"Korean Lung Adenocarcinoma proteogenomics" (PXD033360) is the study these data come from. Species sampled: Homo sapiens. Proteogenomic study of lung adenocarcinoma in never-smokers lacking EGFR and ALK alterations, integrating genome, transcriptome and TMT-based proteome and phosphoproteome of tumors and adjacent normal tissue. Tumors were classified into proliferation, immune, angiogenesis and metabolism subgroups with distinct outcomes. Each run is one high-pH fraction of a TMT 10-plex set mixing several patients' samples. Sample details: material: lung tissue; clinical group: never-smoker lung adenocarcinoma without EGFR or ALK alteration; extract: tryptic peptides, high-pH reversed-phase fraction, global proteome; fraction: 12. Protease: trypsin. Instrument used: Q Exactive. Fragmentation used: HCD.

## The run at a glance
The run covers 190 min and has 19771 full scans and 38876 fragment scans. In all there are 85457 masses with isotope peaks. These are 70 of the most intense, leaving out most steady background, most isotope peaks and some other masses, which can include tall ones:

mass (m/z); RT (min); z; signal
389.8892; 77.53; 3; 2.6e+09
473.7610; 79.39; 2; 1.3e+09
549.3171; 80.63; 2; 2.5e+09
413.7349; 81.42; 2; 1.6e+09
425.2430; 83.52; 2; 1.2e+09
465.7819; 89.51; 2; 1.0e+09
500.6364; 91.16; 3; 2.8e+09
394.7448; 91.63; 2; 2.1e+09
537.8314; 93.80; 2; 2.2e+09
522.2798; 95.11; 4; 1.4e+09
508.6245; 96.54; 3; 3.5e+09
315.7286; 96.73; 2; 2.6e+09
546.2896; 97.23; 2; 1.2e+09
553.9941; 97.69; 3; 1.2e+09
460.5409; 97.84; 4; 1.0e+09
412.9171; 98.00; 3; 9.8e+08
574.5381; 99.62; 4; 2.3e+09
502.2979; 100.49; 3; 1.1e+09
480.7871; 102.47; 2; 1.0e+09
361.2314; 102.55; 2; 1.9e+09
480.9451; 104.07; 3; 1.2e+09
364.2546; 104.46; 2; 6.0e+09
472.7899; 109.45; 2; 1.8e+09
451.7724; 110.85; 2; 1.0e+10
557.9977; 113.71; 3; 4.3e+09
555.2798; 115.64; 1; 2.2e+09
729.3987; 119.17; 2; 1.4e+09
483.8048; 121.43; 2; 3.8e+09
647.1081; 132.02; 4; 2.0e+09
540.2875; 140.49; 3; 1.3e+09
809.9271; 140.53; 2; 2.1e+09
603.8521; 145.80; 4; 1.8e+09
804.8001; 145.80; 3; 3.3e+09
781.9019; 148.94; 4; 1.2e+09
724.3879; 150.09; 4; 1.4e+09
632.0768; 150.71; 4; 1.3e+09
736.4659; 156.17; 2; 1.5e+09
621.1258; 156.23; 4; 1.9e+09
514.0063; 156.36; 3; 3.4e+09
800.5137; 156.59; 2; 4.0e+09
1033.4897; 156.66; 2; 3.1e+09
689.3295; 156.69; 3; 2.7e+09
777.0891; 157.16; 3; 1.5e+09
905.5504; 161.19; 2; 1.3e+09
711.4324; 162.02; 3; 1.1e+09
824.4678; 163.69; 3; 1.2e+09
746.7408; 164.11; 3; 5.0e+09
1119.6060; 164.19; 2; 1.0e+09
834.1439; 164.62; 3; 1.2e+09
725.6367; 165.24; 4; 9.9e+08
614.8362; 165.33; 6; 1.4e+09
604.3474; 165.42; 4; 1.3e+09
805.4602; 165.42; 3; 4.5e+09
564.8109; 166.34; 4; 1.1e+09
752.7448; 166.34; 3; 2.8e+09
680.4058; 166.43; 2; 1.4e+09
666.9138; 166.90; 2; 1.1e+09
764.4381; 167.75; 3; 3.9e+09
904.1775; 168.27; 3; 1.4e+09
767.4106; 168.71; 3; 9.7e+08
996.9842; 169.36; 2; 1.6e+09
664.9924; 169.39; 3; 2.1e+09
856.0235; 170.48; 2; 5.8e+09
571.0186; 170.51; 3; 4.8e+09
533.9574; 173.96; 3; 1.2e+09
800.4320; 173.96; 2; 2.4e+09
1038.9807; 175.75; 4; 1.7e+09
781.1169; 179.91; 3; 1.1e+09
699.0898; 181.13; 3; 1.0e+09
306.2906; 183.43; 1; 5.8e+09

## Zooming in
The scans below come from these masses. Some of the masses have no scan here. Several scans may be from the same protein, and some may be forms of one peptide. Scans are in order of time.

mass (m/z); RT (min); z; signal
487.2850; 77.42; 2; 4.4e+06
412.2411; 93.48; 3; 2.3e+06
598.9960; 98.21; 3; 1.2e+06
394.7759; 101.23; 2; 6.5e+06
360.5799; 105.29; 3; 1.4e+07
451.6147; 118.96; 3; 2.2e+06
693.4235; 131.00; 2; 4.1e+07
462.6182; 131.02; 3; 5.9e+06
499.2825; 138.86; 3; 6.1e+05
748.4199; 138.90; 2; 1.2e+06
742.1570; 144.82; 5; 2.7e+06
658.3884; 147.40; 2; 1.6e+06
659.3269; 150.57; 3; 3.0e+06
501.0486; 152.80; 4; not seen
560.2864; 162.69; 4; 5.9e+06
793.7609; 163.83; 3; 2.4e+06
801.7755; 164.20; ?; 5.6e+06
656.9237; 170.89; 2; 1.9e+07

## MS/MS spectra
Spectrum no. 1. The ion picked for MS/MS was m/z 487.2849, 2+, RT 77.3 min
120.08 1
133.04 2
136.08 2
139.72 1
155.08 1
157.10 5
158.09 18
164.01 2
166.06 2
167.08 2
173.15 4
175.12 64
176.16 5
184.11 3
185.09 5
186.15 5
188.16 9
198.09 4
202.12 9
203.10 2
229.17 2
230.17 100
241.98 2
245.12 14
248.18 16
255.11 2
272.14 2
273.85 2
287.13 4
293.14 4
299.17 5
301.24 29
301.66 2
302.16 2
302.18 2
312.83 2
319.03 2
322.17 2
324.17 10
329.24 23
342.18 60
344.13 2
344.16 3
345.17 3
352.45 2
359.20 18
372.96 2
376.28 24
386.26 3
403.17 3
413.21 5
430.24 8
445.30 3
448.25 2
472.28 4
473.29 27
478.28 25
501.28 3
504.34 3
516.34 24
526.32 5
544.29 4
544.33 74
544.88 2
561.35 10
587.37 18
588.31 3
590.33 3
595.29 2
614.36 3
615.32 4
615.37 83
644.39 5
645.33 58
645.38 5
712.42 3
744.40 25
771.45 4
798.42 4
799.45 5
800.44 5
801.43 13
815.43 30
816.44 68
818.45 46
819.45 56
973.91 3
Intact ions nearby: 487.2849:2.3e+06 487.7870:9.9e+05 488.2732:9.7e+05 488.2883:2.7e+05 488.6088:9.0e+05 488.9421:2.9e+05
Best hit: [TMT6plex]-VGSAAPSR [99%]
What each peak is: 230.17 is whole tag | 615.37 is b5 | 544.33 is b4 | 175.12 is y1 | 342.18 is y3-17 | 645.33 is y7 | 301.24 is a1 | 473.29 is b3 | 478.28 is p-18^2 | 516.34 is a4 | 329.24 is b1 | 158.09 is y1-17 | 587.37 is a5 | 359.20 is y3 | 245.12 is y2-17 | 430.24 is y4 | 185.09 is int PS | 413.21 is y4-17 | 526.32 is b4-18 | 799.45 is b7 | 157.10 is int PS-28 | 771.45 is a7 | 287.13 is int GSAA | 386.26 is b2 | 712.42 is b6 | 588.31 is y6 | 501.28 is y5 | 445.30 is a3 | 167.08 is int PS-18

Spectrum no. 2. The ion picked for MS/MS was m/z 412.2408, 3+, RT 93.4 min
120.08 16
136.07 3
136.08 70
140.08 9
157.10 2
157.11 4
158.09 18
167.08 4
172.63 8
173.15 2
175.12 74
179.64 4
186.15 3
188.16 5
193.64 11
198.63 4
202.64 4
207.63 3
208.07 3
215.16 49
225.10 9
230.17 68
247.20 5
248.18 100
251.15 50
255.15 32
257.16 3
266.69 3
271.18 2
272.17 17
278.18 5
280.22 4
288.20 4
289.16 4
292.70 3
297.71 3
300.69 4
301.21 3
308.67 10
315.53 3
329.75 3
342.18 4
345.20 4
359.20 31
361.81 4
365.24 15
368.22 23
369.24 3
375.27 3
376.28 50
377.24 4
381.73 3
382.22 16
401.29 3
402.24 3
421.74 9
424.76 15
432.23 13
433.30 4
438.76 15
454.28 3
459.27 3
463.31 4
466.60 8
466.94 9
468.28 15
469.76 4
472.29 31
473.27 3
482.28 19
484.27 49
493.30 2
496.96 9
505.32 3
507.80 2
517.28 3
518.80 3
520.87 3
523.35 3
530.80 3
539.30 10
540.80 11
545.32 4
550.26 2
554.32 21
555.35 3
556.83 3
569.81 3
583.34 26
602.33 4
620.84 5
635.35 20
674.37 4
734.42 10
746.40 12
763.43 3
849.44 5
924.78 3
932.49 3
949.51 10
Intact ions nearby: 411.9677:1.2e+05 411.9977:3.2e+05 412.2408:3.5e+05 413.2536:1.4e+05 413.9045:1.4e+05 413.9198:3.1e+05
Best hit: [TMT6plex]-RDVYLSPR [99%]
What each peak is: 175.12 is y1 | 136.08 is imm(Y) | 230.17 is whole tag | 251.15 is b2^2 | 484.27 is b2-17 | 255.15 is y2-17 | 472.29 is y4 | 359.20 is y3 | 583.34 is b3-17 | 635.35 is y5 | 482.28 is b6^2 | 158.09 is y1-17 | 272.17 is y2 | 382.22 is b4^2 | 438.76 is b5^2 | 746.40 is b4-17 | 193.64 is b1^2 | 734.42 is y6 | 849.44 is y7 | 300.69 is b3^2 | 342.18 is y3-17 | 157.11 is y1-18 | 473.27 is b6-18^2 | 763.43 is b4 | 530.80 is b7^2 | 454.28 is y4-18

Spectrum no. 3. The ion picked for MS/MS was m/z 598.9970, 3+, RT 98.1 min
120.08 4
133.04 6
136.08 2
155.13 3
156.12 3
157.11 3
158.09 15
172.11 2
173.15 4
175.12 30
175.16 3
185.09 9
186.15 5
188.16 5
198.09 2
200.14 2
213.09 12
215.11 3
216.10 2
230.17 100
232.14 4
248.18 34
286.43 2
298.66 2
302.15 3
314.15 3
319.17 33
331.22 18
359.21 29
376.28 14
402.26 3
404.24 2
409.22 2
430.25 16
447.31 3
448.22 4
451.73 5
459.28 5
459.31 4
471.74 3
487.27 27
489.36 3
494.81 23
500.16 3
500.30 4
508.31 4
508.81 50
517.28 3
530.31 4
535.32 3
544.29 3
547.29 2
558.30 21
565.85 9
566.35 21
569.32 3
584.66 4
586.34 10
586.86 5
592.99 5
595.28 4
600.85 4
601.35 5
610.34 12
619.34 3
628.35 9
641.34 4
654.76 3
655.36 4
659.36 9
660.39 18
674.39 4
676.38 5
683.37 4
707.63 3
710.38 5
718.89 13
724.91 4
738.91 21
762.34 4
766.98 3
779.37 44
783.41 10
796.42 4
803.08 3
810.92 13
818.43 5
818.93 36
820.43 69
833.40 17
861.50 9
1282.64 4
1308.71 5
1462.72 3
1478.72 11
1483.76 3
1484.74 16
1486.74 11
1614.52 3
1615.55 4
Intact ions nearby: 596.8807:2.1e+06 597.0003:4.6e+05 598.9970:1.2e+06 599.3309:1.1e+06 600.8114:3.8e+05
Best hit: [TMT6plex]-EQATK[TMT6plex]PSFESGR [99%]
What each peak is: 230.17 is whole tag | 508.81 is b5^2 | 779.37 is y7 | 319.17 is y3 | 175.12 is y1 | 359.21 is b1 | 487.27 is b2 | 738.91 is b9^2 | 558.30 is b3 | 331.22 is a1 | 158.09 is y1-17 | 718.89 is y11^2 | 610.34 is y9-18^2 | 659.36 is b4 | 710.38 is y11-17^2 | 601.35 is b7^2 13C | 592.99 is p-18^3 | 459.28 is a2 | 1308.71 is y10 | 120.08 is imm(F) | 674.39 is b8^2 | 600.85 is b7^2 | 448.22 is y4 | 232.14 is y2 | 762.34 is y7-17 | 530.31 is a3 | 641.34 is b4-18 | 500.30 is b5-17^2 | 595.28 is y5 | 215.11 is y2-17 | 619.34 is y9^2 | 157.11 is y1-18 | 302.15 is y3-17 | 216.10 is y4-17^2

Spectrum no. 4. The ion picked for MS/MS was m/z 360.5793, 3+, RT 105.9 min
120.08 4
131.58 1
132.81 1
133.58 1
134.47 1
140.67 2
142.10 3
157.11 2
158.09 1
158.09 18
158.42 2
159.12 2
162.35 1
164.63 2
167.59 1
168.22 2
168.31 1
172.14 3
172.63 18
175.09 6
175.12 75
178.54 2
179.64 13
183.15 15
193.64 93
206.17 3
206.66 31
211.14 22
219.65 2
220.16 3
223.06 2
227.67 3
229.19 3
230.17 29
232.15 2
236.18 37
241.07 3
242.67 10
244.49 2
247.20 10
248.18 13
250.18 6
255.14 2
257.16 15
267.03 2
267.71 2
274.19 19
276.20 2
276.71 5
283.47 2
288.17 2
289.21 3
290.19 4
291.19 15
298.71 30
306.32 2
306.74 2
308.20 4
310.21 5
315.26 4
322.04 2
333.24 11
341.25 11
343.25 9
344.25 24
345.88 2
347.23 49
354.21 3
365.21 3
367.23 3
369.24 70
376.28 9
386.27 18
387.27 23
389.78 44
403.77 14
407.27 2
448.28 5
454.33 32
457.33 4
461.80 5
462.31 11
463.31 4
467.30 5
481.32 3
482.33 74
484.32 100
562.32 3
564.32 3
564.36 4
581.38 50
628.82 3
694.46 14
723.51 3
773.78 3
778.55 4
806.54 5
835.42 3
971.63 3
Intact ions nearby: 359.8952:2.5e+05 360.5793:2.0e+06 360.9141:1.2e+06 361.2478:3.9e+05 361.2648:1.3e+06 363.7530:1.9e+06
Best hit: [TMT6plex]-RLPPIVR [85%]; or [TMT6plex]-RIPPLVR [10%]
Mass alone cannot separate the I and L versions.
What each peak is under the best match: 484.32 is y4 | 193.64 is b1^2 | 175.12 is y1 | 482.33 is b2-17 | 581.38 is y5 | 347.23 is b4^2 | 298.71 is b3^2 | 230.17 is whole tag | 387.27 is y3 | 211.14 is int LP | 274.19 is y2 | 386.27 is b1 | 158.09 is y1-17 | 257.16 is y2-17 | 183.15 is int LP-28 | 291.19 is y5^2 | 403.77 is b5^2 | 694.46 is y6 | 242.67 is y4^2 | 250.18 is b2^2 | 467.30 is y4-17 | 310.21 is int PIV | 806.54 is b5 | 778.55 is a5 | 308.20 is int LPP | 290.19 is b3-17^2 | 407.27 is int PPIV | 157.11 is y1-18

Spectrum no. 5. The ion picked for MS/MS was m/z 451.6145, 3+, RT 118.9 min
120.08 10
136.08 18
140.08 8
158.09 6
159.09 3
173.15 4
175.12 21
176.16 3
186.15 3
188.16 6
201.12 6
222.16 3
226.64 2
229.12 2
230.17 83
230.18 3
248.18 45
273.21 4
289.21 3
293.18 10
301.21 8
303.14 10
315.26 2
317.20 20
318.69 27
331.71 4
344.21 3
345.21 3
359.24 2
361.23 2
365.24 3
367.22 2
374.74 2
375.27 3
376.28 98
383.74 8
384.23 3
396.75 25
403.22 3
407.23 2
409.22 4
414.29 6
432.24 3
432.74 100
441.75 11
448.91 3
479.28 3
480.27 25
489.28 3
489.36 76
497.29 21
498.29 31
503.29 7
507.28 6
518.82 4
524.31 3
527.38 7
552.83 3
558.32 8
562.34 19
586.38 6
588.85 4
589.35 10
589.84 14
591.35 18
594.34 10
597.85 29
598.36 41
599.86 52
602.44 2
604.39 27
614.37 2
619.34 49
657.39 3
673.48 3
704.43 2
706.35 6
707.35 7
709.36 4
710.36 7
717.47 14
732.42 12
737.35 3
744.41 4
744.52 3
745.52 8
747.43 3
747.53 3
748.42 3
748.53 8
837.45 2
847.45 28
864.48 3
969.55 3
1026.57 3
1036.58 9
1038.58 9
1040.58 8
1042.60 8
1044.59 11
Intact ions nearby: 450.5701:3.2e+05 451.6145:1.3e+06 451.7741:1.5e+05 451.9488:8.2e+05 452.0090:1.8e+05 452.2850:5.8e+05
Best hit: [TMT6plex]-SYRLDIK[TMT6plex] [99%]
What each peak is: 432.74 is b5^2 | 376.28 is y1 | 230.17 is whole tag | 489.36 is y2 | 619.34 is b3-17 | 847.45 is b5-17 | 604.39 is y3 | 318.69 is b3^2 | 480.27 is b2 | 317.20 is b1 | 136.08 is imm(Y) | 717.47 is y4 | 732.42 is b4-17 | 201.12 is int LD-28 | 586.38 is y3-18 | 518.82 is y6^2 | 289.21 is a1 | 864.48 is b5 | 489.28 is b6^2 | 359.24 is y4^2 | 229.12 is int LD

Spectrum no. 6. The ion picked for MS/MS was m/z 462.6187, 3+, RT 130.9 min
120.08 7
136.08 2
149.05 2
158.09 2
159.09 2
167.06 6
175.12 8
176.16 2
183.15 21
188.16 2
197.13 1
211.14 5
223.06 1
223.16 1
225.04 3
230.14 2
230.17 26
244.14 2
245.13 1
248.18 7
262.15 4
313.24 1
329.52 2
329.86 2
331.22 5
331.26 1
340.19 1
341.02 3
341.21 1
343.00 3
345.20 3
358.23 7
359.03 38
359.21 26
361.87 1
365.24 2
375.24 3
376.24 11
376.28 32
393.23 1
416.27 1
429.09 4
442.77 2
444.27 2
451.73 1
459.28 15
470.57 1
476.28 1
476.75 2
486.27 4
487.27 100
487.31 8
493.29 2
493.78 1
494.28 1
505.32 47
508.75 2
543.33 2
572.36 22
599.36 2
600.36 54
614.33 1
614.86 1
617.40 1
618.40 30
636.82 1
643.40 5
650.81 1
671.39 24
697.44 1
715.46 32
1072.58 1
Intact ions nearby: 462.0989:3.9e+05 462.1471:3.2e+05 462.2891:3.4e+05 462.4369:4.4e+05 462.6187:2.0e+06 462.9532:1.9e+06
Best hit: [TMT6plex]-EQLAPLEK[TMT6plex] [99%]
What each peak is: 487.27 is b2 | 600.36 is b3 | 505.32 is y2 | 715.46 is y4 | 376.28 is y1 | 618.40 is y3 | 230.17 is whole tag | 359.21 is b1 | 671.39 is b4 | 572.36 is a3 | 183.15 is int PL-28 | 459.28 is a2 | 487.31 is y2-18 | 358.23 is y4^2 | 211.14 is int PL | 643.40 is a4 | 331.22 is a1 | 340.19 is int PLE | 697.44 is y4-18

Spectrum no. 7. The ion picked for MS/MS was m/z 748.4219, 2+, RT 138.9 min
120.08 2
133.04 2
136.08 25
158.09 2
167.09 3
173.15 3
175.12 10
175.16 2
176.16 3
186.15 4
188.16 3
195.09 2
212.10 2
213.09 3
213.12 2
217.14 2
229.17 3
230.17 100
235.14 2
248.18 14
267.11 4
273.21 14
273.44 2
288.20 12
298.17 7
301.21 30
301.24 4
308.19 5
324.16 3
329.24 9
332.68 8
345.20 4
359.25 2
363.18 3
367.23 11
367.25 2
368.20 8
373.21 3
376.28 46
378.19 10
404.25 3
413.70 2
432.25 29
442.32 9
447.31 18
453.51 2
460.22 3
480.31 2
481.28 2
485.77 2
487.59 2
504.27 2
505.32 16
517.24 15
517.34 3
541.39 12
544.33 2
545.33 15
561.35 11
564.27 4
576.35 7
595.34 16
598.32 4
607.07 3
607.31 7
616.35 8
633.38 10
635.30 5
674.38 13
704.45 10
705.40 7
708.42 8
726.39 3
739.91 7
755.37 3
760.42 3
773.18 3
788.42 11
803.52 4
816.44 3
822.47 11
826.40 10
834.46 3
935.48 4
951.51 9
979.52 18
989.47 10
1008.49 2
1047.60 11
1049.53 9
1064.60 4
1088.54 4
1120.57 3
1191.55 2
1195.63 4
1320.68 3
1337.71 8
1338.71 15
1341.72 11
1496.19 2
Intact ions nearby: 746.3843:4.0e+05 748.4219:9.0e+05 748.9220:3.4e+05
Best hit: [TMT6plex]-AMIENFNAK[TMT6plex] [99%]
What each peak is: 230.17 is whole tag | 376.28 is y1 | 301.21 is b1 | 432.25 is b2 | 447.31 is y2 | 545.33 is b3 | 273.21 is a1 | 674.38 is b4 | 561.35 is y3 | 788.42 is b5 | 822.47 is y5 | 951.51 is y6 | 1049.53 is b7 | 708.42 is y4 | 739.91 is p-17^2 | 935.48 is b6 | 1064.60 is y7 | 1195.63 is y8 | 598.32 is y8^2 | 404.25 is a2 | 517.34 is a3 | 1120.57 is b8 | 760.42 is a5 | 544.33 is y3-17 | 120.08 is imm(F) | 359.25 is y1-17

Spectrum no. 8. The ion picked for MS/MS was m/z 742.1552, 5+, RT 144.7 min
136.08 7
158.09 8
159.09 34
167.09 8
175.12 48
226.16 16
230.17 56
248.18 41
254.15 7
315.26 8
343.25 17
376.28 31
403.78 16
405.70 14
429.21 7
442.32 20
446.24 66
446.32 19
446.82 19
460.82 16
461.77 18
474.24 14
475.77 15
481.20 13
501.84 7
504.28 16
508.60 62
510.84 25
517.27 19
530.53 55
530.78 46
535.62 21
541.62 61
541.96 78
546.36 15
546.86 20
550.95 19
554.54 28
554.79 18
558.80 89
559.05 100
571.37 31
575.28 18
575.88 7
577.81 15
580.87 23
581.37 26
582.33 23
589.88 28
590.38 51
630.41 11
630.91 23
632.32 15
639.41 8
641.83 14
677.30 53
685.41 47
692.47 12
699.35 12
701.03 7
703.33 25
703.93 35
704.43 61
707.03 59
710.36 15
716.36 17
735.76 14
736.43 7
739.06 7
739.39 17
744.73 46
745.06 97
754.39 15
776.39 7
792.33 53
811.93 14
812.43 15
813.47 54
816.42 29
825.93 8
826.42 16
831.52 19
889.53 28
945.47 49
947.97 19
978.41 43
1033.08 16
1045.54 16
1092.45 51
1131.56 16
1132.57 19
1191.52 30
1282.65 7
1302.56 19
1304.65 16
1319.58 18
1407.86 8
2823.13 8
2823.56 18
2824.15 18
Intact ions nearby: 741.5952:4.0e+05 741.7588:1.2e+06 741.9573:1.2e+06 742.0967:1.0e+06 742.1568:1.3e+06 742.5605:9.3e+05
Best hit: [TMT6plex]-IVENAGHSFQDMAVEGGIMGIQVNWDC[Carbamidomethyl]NLDR isolated at M+2 [90%]
What each peak is: 230.17 is whole tag | 813.47 is b6 | 792.33 is y6 | 677.30 is y5 | 1092.45 is y8 | 175.12 is y1 | 685.41 is b4 | 978.41 is y7 | 159.09 is imm(W) | 571.37 is b3 | 1191.52 is y9 | 442.32 is b2 | 517.27 is y4 | 1302.56 is y10-17 | 1319.58 is y10 | 343.25 is b1 | 475.77 is b7^2 | 481.20 is y7-17^2 | 158.09 is y1-17 | 315.26 is a1

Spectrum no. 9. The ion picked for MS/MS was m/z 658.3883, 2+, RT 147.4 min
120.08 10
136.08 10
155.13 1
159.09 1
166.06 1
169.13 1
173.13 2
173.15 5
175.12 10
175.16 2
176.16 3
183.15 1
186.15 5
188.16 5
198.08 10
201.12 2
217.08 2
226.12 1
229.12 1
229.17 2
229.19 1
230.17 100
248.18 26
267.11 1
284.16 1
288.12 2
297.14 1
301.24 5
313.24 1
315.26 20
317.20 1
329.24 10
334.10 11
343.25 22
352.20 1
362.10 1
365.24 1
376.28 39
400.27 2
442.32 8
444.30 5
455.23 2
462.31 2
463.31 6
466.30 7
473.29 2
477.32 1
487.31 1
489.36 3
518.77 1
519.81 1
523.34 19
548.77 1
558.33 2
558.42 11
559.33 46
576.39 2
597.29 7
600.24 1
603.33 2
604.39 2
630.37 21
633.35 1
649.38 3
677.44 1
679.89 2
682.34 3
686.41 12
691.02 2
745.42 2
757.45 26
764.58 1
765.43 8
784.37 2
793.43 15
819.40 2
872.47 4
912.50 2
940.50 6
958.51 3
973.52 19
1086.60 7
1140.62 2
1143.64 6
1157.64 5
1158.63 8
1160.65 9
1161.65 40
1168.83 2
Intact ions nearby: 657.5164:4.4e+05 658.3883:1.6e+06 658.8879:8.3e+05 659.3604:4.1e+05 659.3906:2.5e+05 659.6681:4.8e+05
Best hit: [TMT6plex]-LTDAYFK[TMT6plex] [99%]
What each peak is: 230.17 is whole tag | 559.33 is b3 | 376.28 is y1 | 757.45 is y4 | 343.25 is b1 | 630.37 is b4 | 315.26 is a1 | 523.34 is y2 | 973.52 is y6 | 793.43 is b5 | 686.41 is y3 | 136.08 is imm(Y) | 120.08 is imm(F) | 765.43 is a5 | 940.50 is b6 | 444.30 is b2 | 872.47 is y5 | 649.38 is p-18^2 | 288.12 is int TDA | 912.50 is a6 | 217.08 is int TD

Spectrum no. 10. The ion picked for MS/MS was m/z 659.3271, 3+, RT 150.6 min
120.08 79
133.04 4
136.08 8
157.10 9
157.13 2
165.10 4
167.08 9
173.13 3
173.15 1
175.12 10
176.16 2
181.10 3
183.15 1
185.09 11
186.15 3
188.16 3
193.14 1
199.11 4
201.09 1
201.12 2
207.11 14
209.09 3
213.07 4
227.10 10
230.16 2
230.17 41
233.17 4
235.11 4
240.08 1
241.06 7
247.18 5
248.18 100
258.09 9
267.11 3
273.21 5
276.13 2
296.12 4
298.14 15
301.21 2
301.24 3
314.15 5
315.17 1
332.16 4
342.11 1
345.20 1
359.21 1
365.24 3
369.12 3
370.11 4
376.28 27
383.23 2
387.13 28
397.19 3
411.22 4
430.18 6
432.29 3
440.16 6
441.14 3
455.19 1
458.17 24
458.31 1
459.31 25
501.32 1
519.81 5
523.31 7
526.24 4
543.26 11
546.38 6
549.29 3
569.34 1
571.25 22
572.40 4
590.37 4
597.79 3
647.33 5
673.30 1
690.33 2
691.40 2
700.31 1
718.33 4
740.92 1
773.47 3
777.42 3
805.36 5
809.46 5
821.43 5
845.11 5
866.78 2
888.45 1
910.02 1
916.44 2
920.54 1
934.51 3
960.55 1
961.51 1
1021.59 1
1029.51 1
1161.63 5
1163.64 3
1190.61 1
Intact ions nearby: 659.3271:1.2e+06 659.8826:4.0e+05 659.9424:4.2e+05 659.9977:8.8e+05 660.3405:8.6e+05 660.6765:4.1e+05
Best hit: not identified

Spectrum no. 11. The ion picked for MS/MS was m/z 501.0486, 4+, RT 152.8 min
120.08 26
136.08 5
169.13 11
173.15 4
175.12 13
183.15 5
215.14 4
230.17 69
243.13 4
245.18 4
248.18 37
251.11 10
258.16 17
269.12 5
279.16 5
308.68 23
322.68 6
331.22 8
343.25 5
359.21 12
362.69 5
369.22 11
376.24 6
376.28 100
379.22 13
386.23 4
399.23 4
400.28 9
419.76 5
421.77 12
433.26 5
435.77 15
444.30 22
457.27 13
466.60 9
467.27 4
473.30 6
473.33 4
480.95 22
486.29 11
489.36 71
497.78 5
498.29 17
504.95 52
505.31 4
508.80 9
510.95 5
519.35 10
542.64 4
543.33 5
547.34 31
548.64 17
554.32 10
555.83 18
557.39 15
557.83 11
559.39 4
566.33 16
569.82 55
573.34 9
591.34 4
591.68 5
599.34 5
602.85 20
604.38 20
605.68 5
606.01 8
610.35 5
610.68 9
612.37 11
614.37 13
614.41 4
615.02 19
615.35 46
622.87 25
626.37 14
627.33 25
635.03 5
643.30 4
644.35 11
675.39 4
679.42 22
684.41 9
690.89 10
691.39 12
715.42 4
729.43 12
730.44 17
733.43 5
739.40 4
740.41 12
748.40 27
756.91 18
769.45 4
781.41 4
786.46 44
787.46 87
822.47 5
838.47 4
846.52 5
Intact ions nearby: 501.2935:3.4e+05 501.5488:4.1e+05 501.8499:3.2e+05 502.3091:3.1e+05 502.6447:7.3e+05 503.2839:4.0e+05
Best hit: [TMT6plex]-ERELIERLEDLK[TMT6plex] [99%]
What each peak is: 376.28 is y1 | 489.36 is y2 | 230.17 is whole tag | 569.82 is b7-17^2 | 504.95 is b10^3 | 748.40 is b10-17^2 | 627.33 is b3-17 | 622.87 is y8^2 | 679.42 is y9^2 | 604.38 is y3 | 756.91 is b10^2 | 258.16 is b2^2 | 498.29 is b2-17 | 566.33 is y7^2 | 435.77 is b5^2 | 626.37 is b8-17^2 | 379.22 is b4^2 | 359.21 is b1 | 740.41 is b4-17 | 691.39 is b9-17^2 13C | 690.89 is b9-17^2 | 466.60 is b9^3 | 331.22 is a1 | 322.68 is b3^2 | 733.43 is y4 | 846.52 is y5 | 542.64 is b11^3 | 715.42 is y4-18 | 215.14 is int EL-28 | 399.23 is int REL | 245.18 is y2^2 | 243.13 is int EL

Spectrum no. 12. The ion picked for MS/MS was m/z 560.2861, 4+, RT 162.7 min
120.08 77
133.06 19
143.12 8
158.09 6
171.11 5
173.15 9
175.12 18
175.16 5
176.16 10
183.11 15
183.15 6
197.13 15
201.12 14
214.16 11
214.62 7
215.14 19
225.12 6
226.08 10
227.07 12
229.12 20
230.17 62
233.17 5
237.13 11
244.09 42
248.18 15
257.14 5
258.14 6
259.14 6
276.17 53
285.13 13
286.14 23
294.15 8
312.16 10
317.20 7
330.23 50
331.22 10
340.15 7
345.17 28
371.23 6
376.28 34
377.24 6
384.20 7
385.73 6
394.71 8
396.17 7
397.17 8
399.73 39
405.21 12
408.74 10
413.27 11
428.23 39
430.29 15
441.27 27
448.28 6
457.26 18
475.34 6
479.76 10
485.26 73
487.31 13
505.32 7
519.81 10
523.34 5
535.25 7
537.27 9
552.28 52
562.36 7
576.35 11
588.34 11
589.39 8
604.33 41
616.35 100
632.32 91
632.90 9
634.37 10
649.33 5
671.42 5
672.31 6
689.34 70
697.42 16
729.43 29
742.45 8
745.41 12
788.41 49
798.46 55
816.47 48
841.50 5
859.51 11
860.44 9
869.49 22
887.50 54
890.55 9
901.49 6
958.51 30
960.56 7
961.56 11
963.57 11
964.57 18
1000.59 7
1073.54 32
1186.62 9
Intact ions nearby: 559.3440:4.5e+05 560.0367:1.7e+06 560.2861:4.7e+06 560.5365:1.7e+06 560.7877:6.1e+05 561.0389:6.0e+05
Best hit: [TMT6plex]-M[Oxidation]NGFIDQIDGIVHFETR isolated at M+1 [90%]; or [TMT6plex]-M[Oxidation]N[Deamidated]GFIDQIDGIVHFETR [5%]
The 1 Da shift has two readings: isotope or deamidation.
What each peak is under the best match: 120.08 is imm(F) | 689.34 is y5 | 230.17 is whole tag | 276.17 is y2 | 552.28 is y4 | 788.41 is y6 | 1073.54 is y9 | 958.51 is y8 | 345.17 is y5^2 | 286.14 is int IDG | 175.12 is y1 | 405.21 is y3 | 479.76 is y8^2 | 1186.62 is y10 | 537.27 is y9^2 | 394.71 is y6^2 | 535.25 is y4-17 | 384.20 is int VHF | 672.31 is y5-17 | 158.09 is y1-17 | 259.14 is y2-17 | 901.49 is y7 | 649.33 is y11-17^2

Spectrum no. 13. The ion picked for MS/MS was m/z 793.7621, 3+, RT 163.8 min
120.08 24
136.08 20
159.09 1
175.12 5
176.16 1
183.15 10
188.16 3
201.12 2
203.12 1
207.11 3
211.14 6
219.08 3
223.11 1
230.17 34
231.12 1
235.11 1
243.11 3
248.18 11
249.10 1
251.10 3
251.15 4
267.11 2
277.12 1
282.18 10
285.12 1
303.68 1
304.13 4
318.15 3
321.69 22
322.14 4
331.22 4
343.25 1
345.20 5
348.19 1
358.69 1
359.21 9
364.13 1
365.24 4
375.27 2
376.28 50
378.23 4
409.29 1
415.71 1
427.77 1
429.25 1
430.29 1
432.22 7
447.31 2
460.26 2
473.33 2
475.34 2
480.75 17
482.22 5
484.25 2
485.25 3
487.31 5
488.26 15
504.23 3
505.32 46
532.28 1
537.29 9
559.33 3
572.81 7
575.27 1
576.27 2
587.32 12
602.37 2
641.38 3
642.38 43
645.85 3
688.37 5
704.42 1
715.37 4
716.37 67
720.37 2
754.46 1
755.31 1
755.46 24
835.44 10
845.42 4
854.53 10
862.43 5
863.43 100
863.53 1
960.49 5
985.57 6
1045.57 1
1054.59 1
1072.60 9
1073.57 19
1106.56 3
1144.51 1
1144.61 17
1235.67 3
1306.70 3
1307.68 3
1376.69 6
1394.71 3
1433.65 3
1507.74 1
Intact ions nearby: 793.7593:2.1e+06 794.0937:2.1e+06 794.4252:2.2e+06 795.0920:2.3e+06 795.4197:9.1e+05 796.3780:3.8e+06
Best hit: [TMT6plex]-EEVEFPIAYSMVIHEK[TMT6plex] [99%]
What each peak is: 863.43 is b5 | 716.37 is b4 | 376.28 is y1 | 505.32 is y2 | 642.38 is y3 | 230.17 is whole tag | 120.08 is imm(F) | 755.46 is y4 | 321.69 is y3^2 | 136.08 is imm(Y) | 1073.57 is b7 | 1144.61 is b8 | 488.26 is b2 | 587.32 is b3 | 835.44 is a5 | 854.53 is y5 | 183.15 is int PI-28 | 282.18 is int PIA | 1072.60 is y7 | 359.21 is b1 | 211.14 is int PI | 1376.69 is b10-18 | 985.57 is y6 | 960.49 is b6 | 688.37 is a4 | 487.31 is y2-18 | 378.23 is y4^2 | 845.42 is b5-18 | 331.22 is a1 | 251.15 is int IH | 322.14 is int AYS | 304.13 is int AYS-18 | 219.08 is int SM | 559.33 is a3 | 1307.68 is b9 | 1235.67 is y8 | 318.15 is int SMV | 1306.70 is y9 | 1394.71 is b10 | 251.10 is int YS | 207.11 is int AY-28 | 267.11 is int HE | 460.26 is a2 | 235.11 is int AY | 231.12 is int MV | 1054.59 is y7-18 | 249.10 is int HE-18 | 277.12 is int EF | 429.25 is int FPIA | 1507.74 is b11-18 | 223.11 is int YS-28 | 532.28 is int PIAYS | 1045.57 is a7 | 203.12 is int MV-28 | 427.77 is y5^2

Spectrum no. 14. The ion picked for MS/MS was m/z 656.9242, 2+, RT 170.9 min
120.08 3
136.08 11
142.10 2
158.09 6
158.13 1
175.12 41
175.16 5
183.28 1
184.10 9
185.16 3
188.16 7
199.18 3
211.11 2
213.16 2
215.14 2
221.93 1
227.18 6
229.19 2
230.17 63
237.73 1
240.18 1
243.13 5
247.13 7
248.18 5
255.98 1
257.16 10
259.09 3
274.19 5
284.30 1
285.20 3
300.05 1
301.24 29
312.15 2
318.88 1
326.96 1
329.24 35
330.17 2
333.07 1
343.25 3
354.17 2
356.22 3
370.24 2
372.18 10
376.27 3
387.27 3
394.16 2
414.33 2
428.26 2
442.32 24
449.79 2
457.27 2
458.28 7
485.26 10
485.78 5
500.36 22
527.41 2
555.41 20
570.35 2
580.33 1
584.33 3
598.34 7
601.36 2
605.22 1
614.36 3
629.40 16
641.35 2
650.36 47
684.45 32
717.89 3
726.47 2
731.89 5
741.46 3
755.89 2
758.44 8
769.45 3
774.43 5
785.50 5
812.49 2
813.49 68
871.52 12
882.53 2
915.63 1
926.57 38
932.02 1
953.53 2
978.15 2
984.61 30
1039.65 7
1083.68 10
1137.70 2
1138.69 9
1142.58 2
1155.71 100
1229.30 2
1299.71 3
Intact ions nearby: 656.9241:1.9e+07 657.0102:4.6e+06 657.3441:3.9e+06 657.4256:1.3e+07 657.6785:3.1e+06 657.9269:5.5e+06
Best hit: [TMT6plex]-VILEELIVR [99%]
What each peak is: 813.49 is b5 | 230.17 is whole tag | 175.12 is y1 | 926.57 is b6 | 329.24 is b1 | 684.45 is b4 | 984.61 is y8 | 301.24 is a1 | 442.32 is b2 | 500.36 is y4 | 555.41 is b3 | 629.40 is y5 | 871.52 is y7 | 257.16 is y2-17 | 372.18 is int LEE | 485.26 is int ILEE | 758.44 is y6 | 1039.65 is b7 | 158.09 is y1-17 | 227.18 is int IL | 274.19 is y2 | 243.13 is int LE | 785.50 is a5 | 259.09 is int EE | 199.18 is int IL-28 | 185.16 is int IV-28 | 387.27 is y3 | 356.22 is int ILE | 370.24 is y3-17 | 213.16 is int IV | 215.14 is int LE-28 | 527.41 is a3 | 414.33 is a2 | 354.17 is int LEE-18

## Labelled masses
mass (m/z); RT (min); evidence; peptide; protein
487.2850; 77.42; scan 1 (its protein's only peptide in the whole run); [TMT6plex]-VGSAAPSR; FAM8A1 (rests on one peptide)
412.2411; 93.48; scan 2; [TMT6plex]-RDVYLSPR; RBMX (or a close relative)
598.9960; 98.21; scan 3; [TMT6plex]-EQATK[TMT6plex]PSFESGR; RBMX
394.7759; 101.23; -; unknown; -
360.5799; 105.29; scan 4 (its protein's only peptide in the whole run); [TMT6plex]-RLPPIVR; SMS (or a close relative) (rests on one peptide)
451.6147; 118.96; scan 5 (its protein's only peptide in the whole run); [TMT6plex]-SYRLDIK[TMT6plex]; HAT1 (rests on one peptide)
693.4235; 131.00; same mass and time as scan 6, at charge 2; [TMT6plex]-EQLAPLEK[TMT6plex]; MCU
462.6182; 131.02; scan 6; [TMT6plex]-EQLAPLEK[TMT6plex]; MCU
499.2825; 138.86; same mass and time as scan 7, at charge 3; [TMT6plex]-AMIENFNAK[TMT6plex]; NAA10 (or a close relative)
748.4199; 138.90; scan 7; [TMT6plex]-AMIENFNAK[TMT6plex]; NAA10 (or a close relative)
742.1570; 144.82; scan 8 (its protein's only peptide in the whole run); [TMT6plex]-IVENAGHSFQDMAVEGGIMGIQVNWDC[Carbamidomethyl]NLDR isolated at M+2; P2RX4 (rests on one peptide)
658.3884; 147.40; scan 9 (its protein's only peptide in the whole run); [TMT6plex]-LTDAYFK[TMT6plex]; RPL6 (rests on one peptide)
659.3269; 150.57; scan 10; unknown; -
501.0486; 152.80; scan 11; [TMT6plex]-ERELIERLEDLK[TMT6plex]; MCU
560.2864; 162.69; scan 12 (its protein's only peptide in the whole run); [TMT6plex]-M[Oxidation]NGFIDQIDGIVHFETR isolated at M+1; COPS4 (rests on one peptide)
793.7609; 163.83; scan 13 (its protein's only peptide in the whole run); [TMT6plex]-EEVEFPIAYSMVIHEK[TMT6plex]; GCNT3 (rests on one peptide)
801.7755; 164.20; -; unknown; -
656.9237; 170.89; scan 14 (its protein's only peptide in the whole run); [TMT6plex]-VILEELIVR; UGT2A3 (rests on one peptide)

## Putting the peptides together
- Scans 2 and 3: 2 peptides of RNA-binding motif protein, X chromosome (RBMX, P38159). These scans cover residues 82-93 and 203-210 of its 391 residues. 1 of the peptides could also come from a close relative.
- Scans 6 and 11: 2 peptides of Calcium uniporter protein, mitochondrial (MCU, Q8NE86). These scans cover residues 200-219 of its 351 residues.